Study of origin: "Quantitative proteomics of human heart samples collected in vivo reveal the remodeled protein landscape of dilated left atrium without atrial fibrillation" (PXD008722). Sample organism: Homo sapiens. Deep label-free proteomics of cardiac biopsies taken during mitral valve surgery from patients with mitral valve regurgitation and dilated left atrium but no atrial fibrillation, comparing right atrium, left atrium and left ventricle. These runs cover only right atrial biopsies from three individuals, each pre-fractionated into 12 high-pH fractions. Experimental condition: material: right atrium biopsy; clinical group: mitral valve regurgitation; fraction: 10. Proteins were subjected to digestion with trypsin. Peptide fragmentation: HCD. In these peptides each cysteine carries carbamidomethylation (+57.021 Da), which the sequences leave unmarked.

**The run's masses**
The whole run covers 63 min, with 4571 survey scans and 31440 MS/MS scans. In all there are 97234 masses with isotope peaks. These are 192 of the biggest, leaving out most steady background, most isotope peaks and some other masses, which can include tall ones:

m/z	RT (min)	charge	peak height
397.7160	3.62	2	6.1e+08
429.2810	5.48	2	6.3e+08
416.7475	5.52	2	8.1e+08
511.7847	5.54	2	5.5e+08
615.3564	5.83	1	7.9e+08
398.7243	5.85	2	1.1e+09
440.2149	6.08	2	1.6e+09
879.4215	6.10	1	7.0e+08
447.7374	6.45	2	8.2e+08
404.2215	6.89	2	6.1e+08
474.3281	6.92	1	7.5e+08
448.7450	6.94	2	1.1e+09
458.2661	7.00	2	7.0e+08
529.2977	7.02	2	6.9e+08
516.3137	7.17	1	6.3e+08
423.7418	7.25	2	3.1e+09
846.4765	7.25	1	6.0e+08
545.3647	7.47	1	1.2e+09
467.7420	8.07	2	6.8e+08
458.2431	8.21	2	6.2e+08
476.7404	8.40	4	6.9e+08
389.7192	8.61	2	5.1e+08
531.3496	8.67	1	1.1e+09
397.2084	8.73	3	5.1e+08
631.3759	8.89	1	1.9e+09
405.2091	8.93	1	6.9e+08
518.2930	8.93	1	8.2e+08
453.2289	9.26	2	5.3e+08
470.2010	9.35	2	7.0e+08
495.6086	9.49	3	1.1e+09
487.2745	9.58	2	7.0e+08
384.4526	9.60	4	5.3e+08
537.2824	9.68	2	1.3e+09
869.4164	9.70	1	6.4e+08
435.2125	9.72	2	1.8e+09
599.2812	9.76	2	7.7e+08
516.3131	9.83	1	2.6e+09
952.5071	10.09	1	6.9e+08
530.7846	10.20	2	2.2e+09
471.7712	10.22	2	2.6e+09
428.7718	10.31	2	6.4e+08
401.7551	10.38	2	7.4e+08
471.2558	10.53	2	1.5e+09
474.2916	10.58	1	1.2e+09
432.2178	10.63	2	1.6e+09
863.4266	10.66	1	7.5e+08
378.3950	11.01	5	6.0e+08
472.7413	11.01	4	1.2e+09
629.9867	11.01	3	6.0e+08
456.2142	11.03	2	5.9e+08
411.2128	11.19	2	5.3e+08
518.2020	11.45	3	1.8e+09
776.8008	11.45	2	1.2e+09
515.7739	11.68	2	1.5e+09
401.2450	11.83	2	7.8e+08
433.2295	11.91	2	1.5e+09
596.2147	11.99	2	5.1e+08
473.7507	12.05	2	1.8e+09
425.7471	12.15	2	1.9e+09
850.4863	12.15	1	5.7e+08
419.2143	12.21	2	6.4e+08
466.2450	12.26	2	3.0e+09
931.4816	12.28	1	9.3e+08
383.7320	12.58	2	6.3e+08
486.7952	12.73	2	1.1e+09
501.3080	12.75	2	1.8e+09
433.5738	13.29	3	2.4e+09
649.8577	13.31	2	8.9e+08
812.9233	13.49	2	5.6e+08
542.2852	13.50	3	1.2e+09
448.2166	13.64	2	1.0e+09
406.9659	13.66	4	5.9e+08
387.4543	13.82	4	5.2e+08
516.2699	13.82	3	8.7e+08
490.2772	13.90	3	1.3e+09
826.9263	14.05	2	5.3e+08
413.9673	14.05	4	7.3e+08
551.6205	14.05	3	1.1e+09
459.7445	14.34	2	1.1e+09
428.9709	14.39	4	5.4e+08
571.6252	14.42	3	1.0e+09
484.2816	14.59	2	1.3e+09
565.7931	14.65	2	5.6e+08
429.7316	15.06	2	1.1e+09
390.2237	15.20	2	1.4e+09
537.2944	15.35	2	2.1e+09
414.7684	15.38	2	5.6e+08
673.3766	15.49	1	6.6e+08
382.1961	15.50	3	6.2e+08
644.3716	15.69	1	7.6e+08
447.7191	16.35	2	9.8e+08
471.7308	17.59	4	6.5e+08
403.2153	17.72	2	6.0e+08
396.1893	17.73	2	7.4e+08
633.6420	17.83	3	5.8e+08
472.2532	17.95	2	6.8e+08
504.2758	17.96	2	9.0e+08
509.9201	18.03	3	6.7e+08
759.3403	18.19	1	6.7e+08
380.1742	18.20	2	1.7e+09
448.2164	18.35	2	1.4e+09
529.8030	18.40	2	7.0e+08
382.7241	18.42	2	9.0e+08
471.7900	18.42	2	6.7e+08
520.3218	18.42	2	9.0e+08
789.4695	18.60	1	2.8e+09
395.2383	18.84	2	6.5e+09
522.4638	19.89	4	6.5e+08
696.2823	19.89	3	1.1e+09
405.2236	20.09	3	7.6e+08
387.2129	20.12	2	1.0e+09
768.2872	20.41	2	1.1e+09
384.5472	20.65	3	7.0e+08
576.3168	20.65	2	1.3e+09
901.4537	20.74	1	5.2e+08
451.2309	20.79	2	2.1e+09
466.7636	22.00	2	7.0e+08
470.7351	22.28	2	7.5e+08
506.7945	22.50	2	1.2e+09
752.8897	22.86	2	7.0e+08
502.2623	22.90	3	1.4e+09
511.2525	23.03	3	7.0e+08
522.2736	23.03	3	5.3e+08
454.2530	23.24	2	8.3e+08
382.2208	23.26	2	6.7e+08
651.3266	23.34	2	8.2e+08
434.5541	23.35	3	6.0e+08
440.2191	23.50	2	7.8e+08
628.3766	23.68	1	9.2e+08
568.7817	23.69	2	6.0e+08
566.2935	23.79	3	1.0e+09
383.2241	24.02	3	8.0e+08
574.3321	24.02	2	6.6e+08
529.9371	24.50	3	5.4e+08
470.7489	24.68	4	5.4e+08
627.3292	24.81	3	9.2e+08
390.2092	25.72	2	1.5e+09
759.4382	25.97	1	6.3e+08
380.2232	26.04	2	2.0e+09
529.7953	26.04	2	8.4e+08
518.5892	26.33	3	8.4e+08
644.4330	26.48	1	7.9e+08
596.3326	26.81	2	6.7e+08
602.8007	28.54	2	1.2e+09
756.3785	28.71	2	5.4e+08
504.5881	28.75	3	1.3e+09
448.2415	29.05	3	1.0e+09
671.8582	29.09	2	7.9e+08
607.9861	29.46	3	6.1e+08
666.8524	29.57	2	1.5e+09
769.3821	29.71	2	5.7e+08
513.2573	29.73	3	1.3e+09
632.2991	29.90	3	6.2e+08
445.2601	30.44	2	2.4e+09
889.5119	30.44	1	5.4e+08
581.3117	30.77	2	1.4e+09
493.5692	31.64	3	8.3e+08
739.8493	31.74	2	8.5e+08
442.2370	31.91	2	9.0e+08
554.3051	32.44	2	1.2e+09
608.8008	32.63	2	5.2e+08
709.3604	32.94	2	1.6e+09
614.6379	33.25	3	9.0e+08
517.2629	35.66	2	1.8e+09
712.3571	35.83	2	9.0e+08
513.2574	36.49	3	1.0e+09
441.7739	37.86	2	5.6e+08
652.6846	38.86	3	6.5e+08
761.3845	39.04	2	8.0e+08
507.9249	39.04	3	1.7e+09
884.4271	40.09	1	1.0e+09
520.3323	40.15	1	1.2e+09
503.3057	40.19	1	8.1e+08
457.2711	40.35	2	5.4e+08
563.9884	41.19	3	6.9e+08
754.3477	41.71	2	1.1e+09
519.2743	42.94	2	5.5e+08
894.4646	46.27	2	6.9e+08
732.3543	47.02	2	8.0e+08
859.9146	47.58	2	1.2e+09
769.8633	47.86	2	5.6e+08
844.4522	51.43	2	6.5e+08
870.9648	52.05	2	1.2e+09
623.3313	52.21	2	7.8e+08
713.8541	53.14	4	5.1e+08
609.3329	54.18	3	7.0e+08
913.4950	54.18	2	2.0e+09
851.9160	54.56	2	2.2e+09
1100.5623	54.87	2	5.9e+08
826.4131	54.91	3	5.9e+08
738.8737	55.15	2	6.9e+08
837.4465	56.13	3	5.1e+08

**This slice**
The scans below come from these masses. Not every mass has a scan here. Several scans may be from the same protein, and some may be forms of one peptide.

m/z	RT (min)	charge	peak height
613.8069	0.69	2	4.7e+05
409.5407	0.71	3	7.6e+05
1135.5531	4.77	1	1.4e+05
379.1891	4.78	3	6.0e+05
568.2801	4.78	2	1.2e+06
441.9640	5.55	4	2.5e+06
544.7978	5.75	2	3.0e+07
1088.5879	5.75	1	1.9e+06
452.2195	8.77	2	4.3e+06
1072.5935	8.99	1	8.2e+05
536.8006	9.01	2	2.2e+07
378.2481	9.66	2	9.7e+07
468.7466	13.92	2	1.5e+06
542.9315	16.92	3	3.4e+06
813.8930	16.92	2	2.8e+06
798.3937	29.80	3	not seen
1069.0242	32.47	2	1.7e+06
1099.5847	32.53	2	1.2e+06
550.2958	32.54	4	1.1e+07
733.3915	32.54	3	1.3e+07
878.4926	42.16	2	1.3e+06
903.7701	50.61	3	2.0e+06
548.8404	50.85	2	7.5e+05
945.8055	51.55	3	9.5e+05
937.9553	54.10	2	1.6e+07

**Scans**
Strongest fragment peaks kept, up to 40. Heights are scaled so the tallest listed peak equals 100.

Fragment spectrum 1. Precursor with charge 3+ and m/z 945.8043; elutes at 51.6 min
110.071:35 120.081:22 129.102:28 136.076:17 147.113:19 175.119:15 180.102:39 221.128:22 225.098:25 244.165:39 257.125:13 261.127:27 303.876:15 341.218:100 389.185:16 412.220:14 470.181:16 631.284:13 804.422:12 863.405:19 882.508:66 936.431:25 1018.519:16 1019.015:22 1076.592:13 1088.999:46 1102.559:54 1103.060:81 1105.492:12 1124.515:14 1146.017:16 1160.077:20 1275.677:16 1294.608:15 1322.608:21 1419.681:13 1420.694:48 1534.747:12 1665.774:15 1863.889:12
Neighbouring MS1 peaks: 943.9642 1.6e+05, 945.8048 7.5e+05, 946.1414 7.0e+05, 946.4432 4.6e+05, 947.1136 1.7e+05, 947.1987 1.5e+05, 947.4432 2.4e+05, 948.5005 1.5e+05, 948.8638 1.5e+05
Best hit: LM[+15.9949]QQNPAGELEGFQAQGHPPSLFPPK at M+1
Confidence: 0.90
Other possibilities: -
Protein: Arginyl-tRNA--protein transferase 1 (ATE1, O95260)
Fragment assignments:
110.071 35 imm. H
120.081 22 imm. F
129.102 28 y1-H2O
136.076 17 n/a
147.113 19 y1
175.119 15 n/a
180.102 39 n/a
221.128 22 n/a
225.098 25 n/a
244.165 39 y2
257.125 13 internal-QQ
261.127 27 b2
303.876 15 n/a
341.218 100 y3
389.185 16 b3
412.220 14 n/a
470.181 16 n/a
631.284 13 b5
804.422 12 y15++
863.405 19 n/a
882.508 66 y8
936.431 25 n/a
1018.519 16 y19++
1019.015 22 y19++ M+1
1076.592 13 y10
1088.999 46 n/a
1102.559 54 y21++
1103.060 81 y21++ M+1
1105.492 12 n/a
1124.515 14 n/a
1146.017 16 n/a
1160.077 20 n/a
1275.677 16 y12
1294.608 15 n/a
1322.608 21 n/a
1419.681 13 n/a
1420.694 48 n/a
1534.747 12 n/a
1665.774 15 n/a
1863.889 12 n/a

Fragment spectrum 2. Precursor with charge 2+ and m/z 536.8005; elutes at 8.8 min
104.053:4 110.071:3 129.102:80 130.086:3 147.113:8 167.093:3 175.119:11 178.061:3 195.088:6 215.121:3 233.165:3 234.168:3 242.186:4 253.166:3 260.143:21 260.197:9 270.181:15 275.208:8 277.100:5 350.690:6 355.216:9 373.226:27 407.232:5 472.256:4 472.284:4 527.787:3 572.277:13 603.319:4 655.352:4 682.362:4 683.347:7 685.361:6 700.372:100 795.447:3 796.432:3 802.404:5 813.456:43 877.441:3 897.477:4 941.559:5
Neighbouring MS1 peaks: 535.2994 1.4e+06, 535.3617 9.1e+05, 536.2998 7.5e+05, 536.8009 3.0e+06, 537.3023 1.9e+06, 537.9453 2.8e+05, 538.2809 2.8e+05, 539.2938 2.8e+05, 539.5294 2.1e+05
Best hit: MKLPGRENK
Confidence: 0.99
Other possibilities: -
Protein: Large ribosomal subunit protein eL18 (RPL18, Q07020)
Fragment assignments:
104.053 4 imm. M
110.071 3 n/a
129.102 80 y1-H2O
130.086 3 y1-NH3
147.113 8 y1
167.093 3 n/a
175.119 11 n/a
178.061 3 n/a
195.088 6 n/a
215.121 3 n/a
233.165 3 n/a
234.168 3 n/a
242.186 4 internal-KL
253.166 3 n/a
260.143 21 b2
260.197 9 n/a
270.181 15 n/a
275.208 8 n/a
277.100 5 n/a
350.690 6 y6++
355.216 9 b3-H2O
373.226 27 b3
407.232 5 y7++
472.256 4 n/a
472.284 4 n/a
527.787 3 n/a
572.277 13 n/a
603.319 4 y5
655.352 4 n/a
682.362 4 y6-H2O
683.347 7 y6-NH3
685.361 6 n/a
700.372 100 y6
795.447 3 y7-H2O
796.432 3 y7-NH3
802.404 5 n/a
813.456 43 y7
877.441 3 n/a
897.477 4 n/a
941.559 5 y8

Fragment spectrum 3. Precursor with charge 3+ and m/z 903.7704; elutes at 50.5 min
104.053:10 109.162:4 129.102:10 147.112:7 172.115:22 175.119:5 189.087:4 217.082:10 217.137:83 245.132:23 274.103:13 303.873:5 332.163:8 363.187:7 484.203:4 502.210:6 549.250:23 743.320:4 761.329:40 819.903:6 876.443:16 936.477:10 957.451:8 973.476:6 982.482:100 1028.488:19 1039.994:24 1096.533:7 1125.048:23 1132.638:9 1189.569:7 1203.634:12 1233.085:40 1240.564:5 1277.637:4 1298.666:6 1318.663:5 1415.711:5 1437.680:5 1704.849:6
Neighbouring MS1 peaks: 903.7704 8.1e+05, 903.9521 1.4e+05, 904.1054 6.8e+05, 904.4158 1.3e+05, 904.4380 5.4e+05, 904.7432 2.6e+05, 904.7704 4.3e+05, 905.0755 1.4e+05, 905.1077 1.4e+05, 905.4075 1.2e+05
Best hit: MISEGLDPDLLERPDAPVPDGESEK
Confidence: 0.99
Other possibilities: -
Protein: WASH complex subunit 3 (WASHC3, Q9Y3C0)
Fragment assignments:
104.053 10 imm. M
109.162 4 n/a
129.102 10 y1-H2O
147.112 7 y1
172.115 22 n/a
175.119 5 n/a
189.087 4 internal-SE-CO
217.082 10 internal-SE
217.137 83 a2
245.132 23 b2
274.103 13 internal-SEG
303.873 5 n/a
332.163 8 b3
363.187 7 y3
484.203 4 n/a
502.210 6 n/a
549.250 23 y5
743.320 4 y7-H2O
761.329 40 y7
819.903 6 y15++
876.443 16 y16++
936.477 10 n/a
957.451 8 y9
973.476 6 y18-H2O++
982.482 100 y18++
1028.488 19 y10
1039.994 24 y19++
1096.533 7 y20++
1125.048 23 y21++
1132.638 9 n/a
1189.569 7 y22++
1203.634 12 n/a
1233.085 40 y23++
1240.564 5 y12
1277.637 4 n/a
1298.666 6 n/a
1318.663 5 n/a
1415.711 5 n/a
1437.680 5 n/a
1704.849 6 n/a

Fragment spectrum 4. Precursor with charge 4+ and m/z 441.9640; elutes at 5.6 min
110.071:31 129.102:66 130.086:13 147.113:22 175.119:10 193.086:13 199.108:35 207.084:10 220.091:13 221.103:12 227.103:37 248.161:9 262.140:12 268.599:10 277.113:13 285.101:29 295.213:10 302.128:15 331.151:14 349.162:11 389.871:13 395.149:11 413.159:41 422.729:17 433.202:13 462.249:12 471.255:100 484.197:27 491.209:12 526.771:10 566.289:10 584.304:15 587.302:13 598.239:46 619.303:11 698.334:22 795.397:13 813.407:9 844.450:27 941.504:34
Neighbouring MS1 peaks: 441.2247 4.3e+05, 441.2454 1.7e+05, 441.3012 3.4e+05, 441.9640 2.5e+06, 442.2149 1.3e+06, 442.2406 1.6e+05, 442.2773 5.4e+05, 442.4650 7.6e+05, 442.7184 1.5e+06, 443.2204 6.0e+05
Best hit: HM[+15.9949]QANPEPPKKN[+0.9840]NDK
Confidence: 0.45
Other possibilities: HM[+15.9949]QANPEPPKKNN[+0.9840]DK (prob. 0.45)
Protein: Ras suppressor protein 1 (RSU1, Q15404)
Fragment assignments for the first candidate:
110.071 31 imm. H
129.102 66 y1-H2O
130.086 13 y1-NH3
147.113 22 y1
175.119 10 n/a
193.086 13 n/a
199.108 35 internal-PE-CO
207.084 10 b3++
220.091 13 n/a
221.103 12 b2-CH4SO
227.103 37 internal-PE
248.161 9 n/a
262.140 12 y2
268.599 10 n/a
277.113 13 n/a
285.101 29 b2
295.213 10 n/a
302.128 15 n/a
331.151 14 n/a
349.162 11 b3-CH4SO
389.871 13 y10+++
395.149 11 b3-H2O
413.159 41 b3
422.729 17 y7++
433.202 13 n/a
462.249 12 y8-H2O++
471.255 100 y8++
484.197 27 b4
491.209 12 y4
526.771 10 y9-H2O++
566.289 10 n/a
584.304 15 y10++
587.302 13 n/a
598.239 46 b5
619.303 11 y5
698.334 22 n/a
795.397 13 n/a
813.407 9 n/a
844.450 27 y7
941.504 34 y8

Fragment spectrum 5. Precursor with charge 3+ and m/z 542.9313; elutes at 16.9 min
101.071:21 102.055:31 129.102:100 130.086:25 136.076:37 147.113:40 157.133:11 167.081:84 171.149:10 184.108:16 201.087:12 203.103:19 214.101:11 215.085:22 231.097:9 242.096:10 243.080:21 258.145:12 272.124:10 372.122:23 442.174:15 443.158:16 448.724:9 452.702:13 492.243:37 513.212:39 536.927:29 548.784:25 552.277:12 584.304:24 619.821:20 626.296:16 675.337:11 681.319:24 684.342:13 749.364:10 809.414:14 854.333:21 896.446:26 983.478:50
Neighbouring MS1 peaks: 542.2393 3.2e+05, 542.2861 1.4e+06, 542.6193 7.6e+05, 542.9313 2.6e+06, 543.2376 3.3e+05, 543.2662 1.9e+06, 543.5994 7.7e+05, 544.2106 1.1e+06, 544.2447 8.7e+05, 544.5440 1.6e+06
Best hit: QMEAALSSKENYQK
Confidence: 0.99
Other possibilities: -
Protein: Mitochondrial peptide methionine sulfoxide reductase (MSRA, Q9UJ68)
Fragment assignments:
101.071 21 a1
102.055 31 imm. E
129.102 100 y1-H2O
130.086 25 y1-NH3
136.076 37 imm. Y
147.113 40 y1
157.133 11 n/a
167.081 84 n/a
171.149 10 n/a
184.108 16 n/a
201.087 12 internal-EA
203.103 19 n/a
214.101 11 n/a
215.085 22 n/a
231.097 9 n/a
242.096 10 b2-H2O
243.080 21 b2-NH3
258.145 12 y2-NH3
272.124 10 internal-EAA
372.122 23 b3-NH3
442.174 15 b4-H2O
443.158 16 b4-NH3
448.724 9 y7++
452.702 13 n/a
492.243 37 y8++
513.212 39 b5-H2O
536.927 29 p-H2O+++
548.784 25 y9++
552.277 12 y4
584.304 24 y10++
619.821 20 y11++
626.296 16 b6-H2O
675.337 11 y12-H2O++
681.319 24 y5
684.342 13 y12++
749.364 10 n/a
809.414 14 y6
854.333 21 n/a
896.446 26 y7
983.478 50 y8

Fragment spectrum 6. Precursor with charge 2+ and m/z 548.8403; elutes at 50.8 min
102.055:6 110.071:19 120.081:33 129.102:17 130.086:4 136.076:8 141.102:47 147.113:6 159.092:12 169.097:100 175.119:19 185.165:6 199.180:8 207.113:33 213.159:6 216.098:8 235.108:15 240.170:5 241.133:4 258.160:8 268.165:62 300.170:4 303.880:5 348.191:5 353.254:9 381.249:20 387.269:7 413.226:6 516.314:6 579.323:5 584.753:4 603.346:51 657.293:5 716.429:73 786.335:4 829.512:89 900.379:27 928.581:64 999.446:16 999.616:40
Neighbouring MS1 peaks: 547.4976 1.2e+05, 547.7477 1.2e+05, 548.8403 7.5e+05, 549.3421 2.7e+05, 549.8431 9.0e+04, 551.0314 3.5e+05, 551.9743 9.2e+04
Best hit: PAVLISEVLR
Confidence: 0.99
Other possibilities: -
Protein: Mitochondrial fission regulator 1-like (MTFR1L, Q9H019)
Fragment assignments:
102.055 6 imm. E
110.071 19 n/a
120.081 33 n/a
129.102 17 n/a
130.086 4 n/a
136.076 8 n/a
141.102 47 a2
147.113 6 n/a
159.092 12 n/a
169.097 100 b2
175.119 19 y1
185.165 6 internal-VL-CO
199.180 8 n/a
207.113 33 n/a
213.159 6 internal-VL
216.098 8 n/a
235.108 15 n/a
240.170 5 a3
241.133 4 n/a
258.160 8 n/a
268.165 62 b3
300.170 4 n/a
303.880 5 n/a
348.191 5 n/a
353.254 9 a4
381.249 20 b4
387.269 7 y3
413.226 6 n/a
516.314 6 y4
579.323 5 n/a
584.753 4 n/a
603.346 51 y5
657.293 5 n/a
716.429 73 y6
786.335 4 n/a
829.512 89 y7
900.379 27 n/a
928.581 64 y8
999.446 16 n/a
999.616 40 y9

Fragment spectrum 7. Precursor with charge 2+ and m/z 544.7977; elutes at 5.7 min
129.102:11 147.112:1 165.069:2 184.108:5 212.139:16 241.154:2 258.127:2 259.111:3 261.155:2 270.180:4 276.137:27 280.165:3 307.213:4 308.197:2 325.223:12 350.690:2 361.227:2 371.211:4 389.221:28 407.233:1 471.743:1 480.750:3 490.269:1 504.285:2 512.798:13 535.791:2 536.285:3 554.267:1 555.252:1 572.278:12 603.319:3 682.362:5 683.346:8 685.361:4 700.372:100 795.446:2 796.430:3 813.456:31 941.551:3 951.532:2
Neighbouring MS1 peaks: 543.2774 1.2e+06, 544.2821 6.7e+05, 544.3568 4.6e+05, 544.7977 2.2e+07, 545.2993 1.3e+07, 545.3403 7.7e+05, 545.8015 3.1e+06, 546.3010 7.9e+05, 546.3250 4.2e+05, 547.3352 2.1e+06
Against scan 2, this peptide measures about 15.99 Da heavier. The peaks in common include scan 2's y1, y5, y6, y6++, y7, y7++ and y8. Shifted by that mass: scan 2's b2 to 276.137, b3 to 389.221.
Best hit: M[+15.9949]KLPGRENK
Confidence: 0.99
Other possibilities: -
Protein: Large ribosomal subunit protein eL18 (RPL18, Q07020)
Fragment assignments:
129.102 11 y1-H2O
147.112 1 y1
165.069 2 n/a
184.108 5 n/a
212.139 16 b2-CH4SO
241.154 2 n/a
258.127 2 b2-H2O
259.111 3 b2-NH3
261.155 2 y2
270.180 4 n/a
276.137 27 b2
280.165 3 n/a
307.213 4 n/a
308.197 2 n/a
325.223 12 b3-CH4SO
350.690 2 y6++
361.227 2 a3
371.211 4 b3-H2O
389.221 28 b3
407.233 1 y7++
471.743 1 b8++
480.750 3 n/a
490.269 1 n/a
504.285 2 n/a
512.798 13 p-CH4SO++
535.791 2 p-H2O++
536.285 3 p-NH3++
554.267 1 internal-PGREN
555.252 1 n/a
572.278 12 n/a
603.319 3 y5
682.362 5 n/a
683.346 8 y6-NH3
685.361 4 n/a
700.372 100 y6
795.446 2 y7-H2O
796.430 3 y7-NH3
813.456 31 y7
941.551 3 y8
951.532 2 n/a

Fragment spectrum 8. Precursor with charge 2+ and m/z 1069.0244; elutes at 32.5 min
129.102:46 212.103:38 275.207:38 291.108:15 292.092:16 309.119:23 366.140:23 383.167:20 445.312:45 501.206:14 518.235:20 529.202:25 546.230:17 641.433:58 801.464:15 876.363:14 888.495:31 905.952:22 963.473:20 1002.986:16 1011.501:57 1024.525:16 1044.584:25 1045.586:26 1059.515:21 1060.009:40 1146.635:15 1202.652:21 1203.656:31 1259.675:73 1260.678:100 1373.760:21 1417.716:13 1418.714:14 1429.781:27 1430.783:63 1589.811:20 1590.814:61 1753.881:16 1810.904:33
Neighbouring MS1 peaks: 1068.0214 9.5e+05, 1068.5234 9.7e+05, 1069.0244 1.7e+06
Best hit: NPNGYCGLGGTGVSCPVGIKK at M+2
Confidence: 0.99
Other possibilities: -
Protein: Mitochondrial peptide methionine sulfoxide reductase (MSRA, Q9UJ68)
Fragment assignments:
129.102 46 y1-H2O
212.103 38 b2
275.207 38 y2
291.108 15 n/a
292.092 16 n/a
309.119 23 b3-NH3
366.140 23 b4-NH3
383.167 20 b4
445.312 45 y4
501.206 14 n/a
518.235 20 a5
529.202 25 b5-NH3
546.230 17 b5
641.433 58 y6
801.464 15 y7
876.363 14 b8
888.495 31 y8
905.952 22 n/a
963.473 20 n/a
1002.986 16 n/a
1011.501 57 n/a
1024.525 16 n/a
1044.584 25 y10
1045.586 26 y10 M+1
1059.515 21 p-NH3++
1060.009 40 p-NH3++ M+1
1146.635 15 n/a
1202.652 21 y12
1203.656 31 y12 M+1
1259.675 73 y13
1260.678 100 y13 M+1
1373.760 21 n/a
1417.716 13 n/a
1418.714 14 n/a
1429.781 27 y15
1430.783 63 y15 M+1
1589.811 20 y16
1590.814 61 y16 M+1
1753.881 16 n/a
1810.904 33 n/a

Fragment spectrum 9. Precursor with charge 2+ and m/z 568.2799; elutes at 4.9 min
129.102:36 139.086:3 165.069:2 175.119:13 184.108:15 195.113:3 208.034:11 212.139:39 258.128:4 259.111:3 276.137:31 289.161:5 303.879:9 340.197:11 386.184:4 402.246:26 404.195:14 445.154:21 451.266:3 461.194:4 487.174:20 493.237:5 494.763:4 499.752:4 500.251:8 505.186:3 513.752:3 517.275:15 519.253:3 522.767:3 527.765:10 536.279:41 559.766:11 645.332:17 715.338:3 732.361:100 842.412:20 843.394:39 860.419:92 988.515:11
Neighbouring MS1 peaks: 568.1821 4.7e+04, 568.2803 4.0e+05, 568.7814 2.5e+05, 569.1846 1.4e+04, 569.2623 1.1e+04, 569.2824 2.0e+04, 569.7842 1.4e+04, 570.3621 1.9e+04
Best hit: M[+15.9949]KQSQDLNR
Confidence: 0.99
Other possibilities: -
Protein: Mitochondrial fission regulator 1-like (MTFR1L, Q9H019)
Fragment assignments:
129.102 36 n/a
139.086 3 n/a
165.069 2 n/a
175.119 13 y1
184.108 15 n/a
195.113 3 n/a
208.034 11 n/a
212.139 39 b2-CH4SO
258.128 4 b2-H2O
259.111 3 b2-NH3
276.137 31 b2
289.161 5 y2
303.879 9 n/a
340.197 11 b3-CH4SO
386.184 4 b3-H2O
402.246 26 y3
404.195 14 b3
445.154 21 n/a
451.266 3 n/a
461.194 4 n/a
487.174 20 n/a
493.237 5 n/a
494.763 4 y8++
499.752 4 n/a
500.251 8 y4-NH3
505.186 3 n/a
513.752 3 n/a
517.275 15 y4
519.253 3 n/a
522.767 3 n/a
527.765 10 n/a
536.279 41 p-CH4SO++
559.766 11 p-NH3++
645.332 17 y5
715.338 3 y6-NH3
732.361 100 y6
842.412 20 y7-H2O
843.394 39 y7-NH3
860.419 92 y7
988.515 11 y8

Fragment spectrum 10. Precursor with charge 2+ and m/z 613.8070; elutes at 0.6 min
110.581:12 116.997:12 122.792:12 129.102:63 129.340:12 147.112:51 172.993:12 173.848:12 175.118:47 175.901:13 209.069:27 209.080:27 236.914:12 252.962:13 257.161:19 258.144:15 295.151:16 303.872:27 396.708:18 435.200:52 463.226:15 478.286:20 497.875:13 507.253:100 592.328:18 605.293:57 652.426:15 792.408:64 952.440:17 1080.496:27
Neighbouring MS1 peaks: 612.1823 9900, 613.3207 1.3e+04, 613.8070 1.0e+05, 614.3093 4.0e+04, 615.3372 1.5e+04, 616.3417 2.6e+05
Best hit: RALHNAECQK
Confidence: 0.99
Other possibilities: -
Protein: Pleiotrophin (PTN, P21246)
Fragment assignments:
110.581 12 n/a
116.997 12 n/a
122.792 12 n/a
129.102 63 y1-H2O
129.340 12 n/a
147.112 51 y1
172.993 12 n/a
173.848 12 n/a
175.118 47 n/a
175.901 13 n/a
209.069 27 n/a
209.080 27 n/a
236.914 12 n/a
252.962 13 n/a
257.161 19 y2-H2O
258.144 15 y2-NH3
295.151 16 n/a
303.872 27 n/a
396.708 18 b7++
435.200 52 y3
463.226 15 n/a
478.286 20 b4
497.875 13 n/a
507.253 100 n/a
592.328 18 b5
605.293 57 p-NH3++
652.426 15 n/a
792.408 64 b7
952.440 17 b8
1080.496 27 b9

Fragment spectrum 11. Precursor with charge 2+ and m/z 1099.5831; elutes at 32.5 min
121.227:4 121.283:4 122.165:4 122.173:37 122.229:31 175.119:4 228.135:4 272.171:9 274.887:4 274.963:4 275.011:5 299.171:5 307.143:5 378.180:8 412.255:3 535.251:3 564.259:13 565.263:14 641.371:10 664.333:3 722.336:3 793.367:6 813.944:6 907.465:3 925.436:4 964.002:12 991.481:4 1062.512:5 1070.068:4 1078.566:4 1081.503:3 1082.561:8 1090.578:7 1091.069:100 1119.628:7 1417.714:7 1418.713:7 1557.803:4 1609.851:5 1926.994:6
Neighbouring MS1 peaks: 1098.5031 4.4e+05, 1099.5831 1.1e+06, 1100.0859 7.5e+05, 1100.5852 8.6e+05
Best hit: NLALCPANHAPLREQGAIPR
Confidence: 0.99
Other possibilities: -
Protein: Catenin beta-1 (CTNNB1, P35222)
Fragment assignments:
121.227 4 n/a
121.283 4 n/a
122.165 4 n/a
122.173 37 n/a
122.229 31 n/a
175.119 4 y1
228.135 4 b2
272.171 9 y2
274.887 4 n/a
274.963 4 n/a
275.011 5 n/a
299.171 5 b3
307.143 5 n/a
378.180 8 n/a
412.255 3 b4
535.251 3 n/a
564.259 13 n/a
565.263 14 n/a
641.371 10 y6
664.333 3 n/a
722.336 3 n/a
793.367 6 n/a
813.944 6 y15++
907.465 3 b17++
925.436 4 n/a
964.002 12 b18++
991.481 4 b9
1062.512 5 b10
1070.068 4 n/a
1078.566 4 n/a
1081.503 3 n/a
1082.561 8 n/a
1090.578 7 p-H2O++
1091.069 100 p-NH3++
1119.628 7 y10-NH3
1417.714 7 n/a
1418.713 7 n/a
1557.803 4 b14
1609.851 5 y15-NH3
1926.994 6 b18

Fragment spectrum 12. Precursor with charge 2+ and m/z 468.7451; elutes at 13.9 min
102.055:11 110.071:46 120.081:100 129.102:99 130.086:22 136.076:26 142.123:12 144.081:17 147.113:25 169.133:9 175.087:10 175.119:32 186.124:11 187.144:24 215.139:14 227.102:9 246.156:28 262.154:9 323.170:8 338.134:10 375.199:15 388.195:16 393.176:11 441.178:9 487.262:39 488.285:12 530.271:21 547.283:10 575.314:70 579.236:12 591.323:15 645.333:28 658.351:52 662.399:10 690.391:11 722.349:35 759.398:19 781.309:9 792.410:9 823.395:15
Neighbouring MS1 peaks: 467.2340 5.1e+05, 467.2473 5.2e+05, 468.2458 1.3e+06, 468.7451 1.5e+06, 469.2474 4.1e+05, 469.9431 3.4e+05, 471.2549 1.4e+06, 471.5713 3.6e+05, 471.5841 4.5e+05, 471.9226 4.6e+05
Best hit: not identified

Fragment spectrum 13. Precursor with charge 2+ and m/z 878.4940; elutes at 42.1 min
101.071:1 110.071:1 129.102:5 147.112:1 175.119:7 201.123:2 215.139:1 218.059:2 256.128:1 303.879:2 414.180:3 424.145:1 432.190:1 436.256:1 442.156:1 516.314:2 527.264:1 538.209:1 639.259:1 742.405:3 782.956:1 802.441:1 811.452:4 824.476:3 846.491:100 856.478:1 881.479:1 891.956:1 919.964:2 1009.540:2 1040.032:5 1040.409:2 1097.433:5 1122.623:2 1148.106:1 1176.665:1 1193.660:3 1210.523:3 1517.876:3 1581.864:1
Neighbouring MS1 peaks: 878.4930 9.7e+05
Best hit: TAM[+15.9949]LLALQRPELVER
Confidence: 0.60
Other possibilities: other (prob. 0.40)
Protein: sn-1-specific diacylglycerol lipase ABHD11 (ABHD11, Q8NFV4), if the peptide is right
Fragment assignments:
101.071 1 imm. Q
110.071 1 n/a
129.102 5 n/a
147.112 1 n/a
175.119 7 y1
201.123 2 n/a
215.139 1 n/a
218.059 2 n/a
256.128 1 b3-CH4SO
303.879 2 n/a
414.180 3 n/a
424.145 1 n/a
432.190 1 n/a
436.256 1 n/a
442.156 1 n/a
516.314 2 y4
527.264 1 n/a
538.209 1 n/a
639.259 1 n/a
742.405 3 y6
782.956 1 n/a
802.441 1 n/a
811.452 4 n/a
824.476 3 n/a
846.491 100 p-CH4SO++
856.478 1 n/a
881.479 1 y7-NH3
891.956 1 n/a
919.964 2 n/a
1009.540 2 y8-NH3
1040.032 5 n/a
1040.409 2 n/a
1097.433 5 n/a
1122.623 2 y9-NH3
1148.106 1 n/a
1176.665 1 n/a
1193.660 3 y10-NH3
1210.523 3 n/a
1517.876 3 b14-CH4SO
1581.864 1 b14

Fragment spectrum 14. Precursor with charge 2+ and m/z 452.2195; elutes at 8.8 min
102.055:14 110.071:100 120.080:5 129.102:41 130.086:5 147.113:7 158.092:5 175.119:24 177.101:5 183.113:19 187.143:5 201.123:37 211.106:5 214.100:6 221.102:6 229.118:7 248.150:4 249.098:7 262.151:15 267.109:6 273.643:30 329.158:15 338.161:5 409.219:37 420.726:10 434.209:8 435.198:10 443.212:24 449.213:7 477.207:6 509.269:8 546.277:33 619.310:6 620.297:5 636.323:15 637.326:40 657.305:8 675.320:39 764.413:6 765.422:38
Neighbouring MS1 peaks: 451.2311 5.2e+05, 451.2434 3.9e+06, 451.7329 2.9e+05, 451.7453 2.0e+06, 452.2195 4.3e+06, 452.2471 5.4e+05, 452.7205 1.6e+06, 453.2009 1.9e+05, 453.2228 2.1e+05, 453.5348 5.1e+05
Best hit: EVEHFSR
Confidence: 0.98
Other possibilities: -
Protein: [Pyruvate dehydrogenase (acetyl-transferring)] kinase isozyme 4, mitochondrial (PDK4, Q16654)
Fragment assignments:
102.055 14 a1
110.071 100 imm. H
120.080 5 imm. F
129.102 41 n/a
130.086 5 n/a
147.113 7 n/a
158.092 5 y1-NH3
175.119 24 y1
177.101 5 n/a
183.113 19 n/a
187.143 5 n/a
201.123 37 a2
211.106 5 b2-H2O
214.100 6 n/a
221.102 6 n/a
229.118 7 b2
248.150 4 n/a
249.098 7 internal-EH-H2O
262.151 15 y2
267.109 6 internal-EH
273.643 30 y4++
329.158 15 y5-H2O++
338.161 5 y5++
409.219 37 y3
420.726 10 n/a
434.209 8 n/a
435.198 10 n/a
443.212 24 p-H2O++
449.213 7 n/a
477.207 6 b4-H2O
509.269 8 n/a
546.277 33 y4
619.310 6 n/a
620.297 5 n/a
636.323 15 n/a
637.326 40 n/a
657.305 8 y5-H2O
675.320 39 y5
764.413 6 n/a
765.422 38 n/a

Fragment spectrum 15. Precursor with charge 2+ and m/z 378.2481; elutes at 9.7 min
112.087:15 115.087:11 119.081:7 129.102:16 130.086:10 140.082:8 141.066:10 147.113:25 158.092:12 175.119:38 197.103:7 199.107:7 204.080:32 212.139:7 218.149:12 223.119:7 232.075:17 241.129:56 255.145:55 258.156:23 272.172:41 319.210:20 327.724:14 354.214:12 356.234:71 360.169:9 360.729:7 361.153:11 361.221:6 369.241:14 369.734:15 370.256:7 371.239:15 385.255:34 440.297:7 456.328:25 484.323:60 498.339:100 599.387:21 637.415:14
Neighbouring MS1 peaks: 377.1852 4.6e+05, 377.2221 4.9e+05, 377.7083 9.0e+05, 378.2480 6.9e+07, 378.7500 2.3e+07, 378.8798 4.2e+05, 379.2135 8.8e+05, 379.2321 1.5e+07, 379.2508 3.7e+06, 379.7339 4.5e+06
Best hit: none found

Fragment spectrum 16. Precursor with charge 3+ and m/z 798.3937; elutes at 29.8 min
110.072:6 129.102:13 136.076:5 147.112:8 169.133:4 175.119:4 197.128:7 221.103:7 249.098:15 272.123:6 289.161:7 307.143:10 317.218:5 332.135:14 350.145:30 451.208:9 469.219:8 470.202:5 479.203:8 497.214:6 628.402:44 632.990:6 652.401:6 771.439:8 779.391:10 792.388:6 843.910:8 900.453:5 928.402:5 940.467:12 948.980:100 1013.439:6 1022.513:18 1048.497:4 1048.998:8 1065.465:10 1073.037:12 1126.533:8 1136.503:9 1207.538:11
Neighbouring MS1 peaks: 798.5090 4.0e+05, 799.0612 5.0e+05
Best hit: [-17.0265]-QHTFPLESYKHEPERLENR
Confidence: 0.90
Other possibilities: -
Protein: 5'-AMP-activated protein kinase subunit gamma-2 (PRKAG2, Q9UGJ0)
Fragment assignments:
110.072 6 imm. H
129.102 13 n/a
136.076 5 imm. Y
147.112 8 n/a
169.133 4 n/a
175.119 4 y1
197.128 7 n/a
221.103 7 a2
249.098 15 b2
272.123 6 n/a
289.161 7 y2
307.143 10 n/a
317.218 5 n/a
332.135 14 b3-H2O
350.145 30 b3
451.208 9 n/a
469.219 8 a4
470.202 5 n/a
479.203 8 b4-H2O
497.214 6 b4
628.402 44 n/a
632.990 6 n/a
652.401 6 n/a
771.439 8 n/a
779.391 10 y12++
792.388 6 p-H2O+++
843.910 8 y13++
900.453 5 y14++
928.402 5 n/a
940.467 12 y15-NH3++
948.980 100 y15++
1013.439 6 n/a
1022.513 18 y16++
1048.497 4 n/a
1048.998 8 n/a
1065.465 10 n/a
1073.037 12 y17++
1126.533 8 n/a
1136.503 9 n/a
1207.538 11 n/a

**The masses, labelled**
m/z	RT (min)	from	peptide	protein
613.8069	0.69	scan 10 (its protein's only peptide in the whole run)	RALHNAECQK	PTN (rests on one peptide)
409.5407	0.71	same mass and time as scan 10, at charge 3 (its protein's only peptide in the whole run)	RALHNAECQK	PTN (rests on one peptide)
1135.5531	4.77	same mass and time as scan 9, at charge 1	M[+15.9949]KQSQDLNR	MTFR1L
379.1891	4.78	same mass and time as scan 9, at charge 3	M[+15.9949]KQSQDLNR	MTFR1L
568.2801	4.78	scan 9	M[+15.9949]KQSQDLNR	MTFR1L
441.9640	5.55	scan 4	HM[+15.9949]QANPEPPKKN[+0.9840]NDK (site uncertain)	RSU1
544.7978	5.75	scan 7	M[+15.9949]KLPGRENK	RPL18
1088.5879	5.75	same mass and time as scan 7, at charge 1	M[+15.9949]KLPGRENK	RPL18
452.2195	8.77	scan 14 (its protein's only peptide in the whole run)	EVEHFSR	PDK4 (rests on one peptide)
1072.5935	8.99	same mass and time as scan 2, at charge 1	MKLPGRENK	RPL18
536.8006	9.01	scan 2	MKLPGRENK	RPL18
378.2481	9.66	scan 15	unknown	-
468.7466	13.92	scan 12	unknown	-
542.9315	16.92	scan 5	QMEAALSSKENYQK	MSRA
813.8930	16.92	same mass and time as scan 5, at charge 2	QMEAALSSKENYQK	MSRA
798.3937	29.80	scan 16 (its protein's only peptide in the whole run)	[-17.0265]-QHTFPLESYKHEPERLENR	PRKAG2 (rests on one peptide)
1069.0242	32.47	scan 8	NPNGYCGLGGTGVSCPVGIKK at M+2	MSRA
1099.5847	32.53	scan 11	NLALCPANHAPLREQGAIPR	CTNNB1
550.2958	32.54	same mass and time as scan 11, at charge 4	NLALCPANHAPLREQGAIPR	CTNNB1
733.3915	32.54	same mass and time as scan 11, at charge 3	NLALCPANHAPLREQGAIPR	CTNNB1
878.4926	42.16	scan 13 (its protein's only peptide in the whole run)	TAM[+15.9949]LLALQRPELVER (uncertain)	ABHD11, if the peptide is right (rests on one peptide)
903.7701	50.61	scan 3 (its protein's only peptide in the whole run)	MISEGLDPDLLERPDAPVPDGESEK	WASHC3 (rests on one peptide)
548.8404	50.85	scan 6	PAVLISEVLR	MTFR1L
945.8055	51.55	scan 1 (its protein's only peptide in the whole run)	LM[+15.9949]QQNPAGELEGFQAQGHPPSLFPPK at M+1	ATE1 (rests on one peptide)
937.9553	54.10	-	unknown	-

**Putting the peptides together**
- Scans 5 and 8: 2 peptides of Mitochondrial peptide methionine sulfoxide reductase (MSRA, Q9UJ68). These scans cover residues 168-181 and 215-235 of its 235 residues.
- Scans 6 and 9: 2 peptides of Mitochondrial fission regulator 1-like (MTFR1L, Q9H019). These scans cover residues 252-260 and 268-277 of its 292 residues.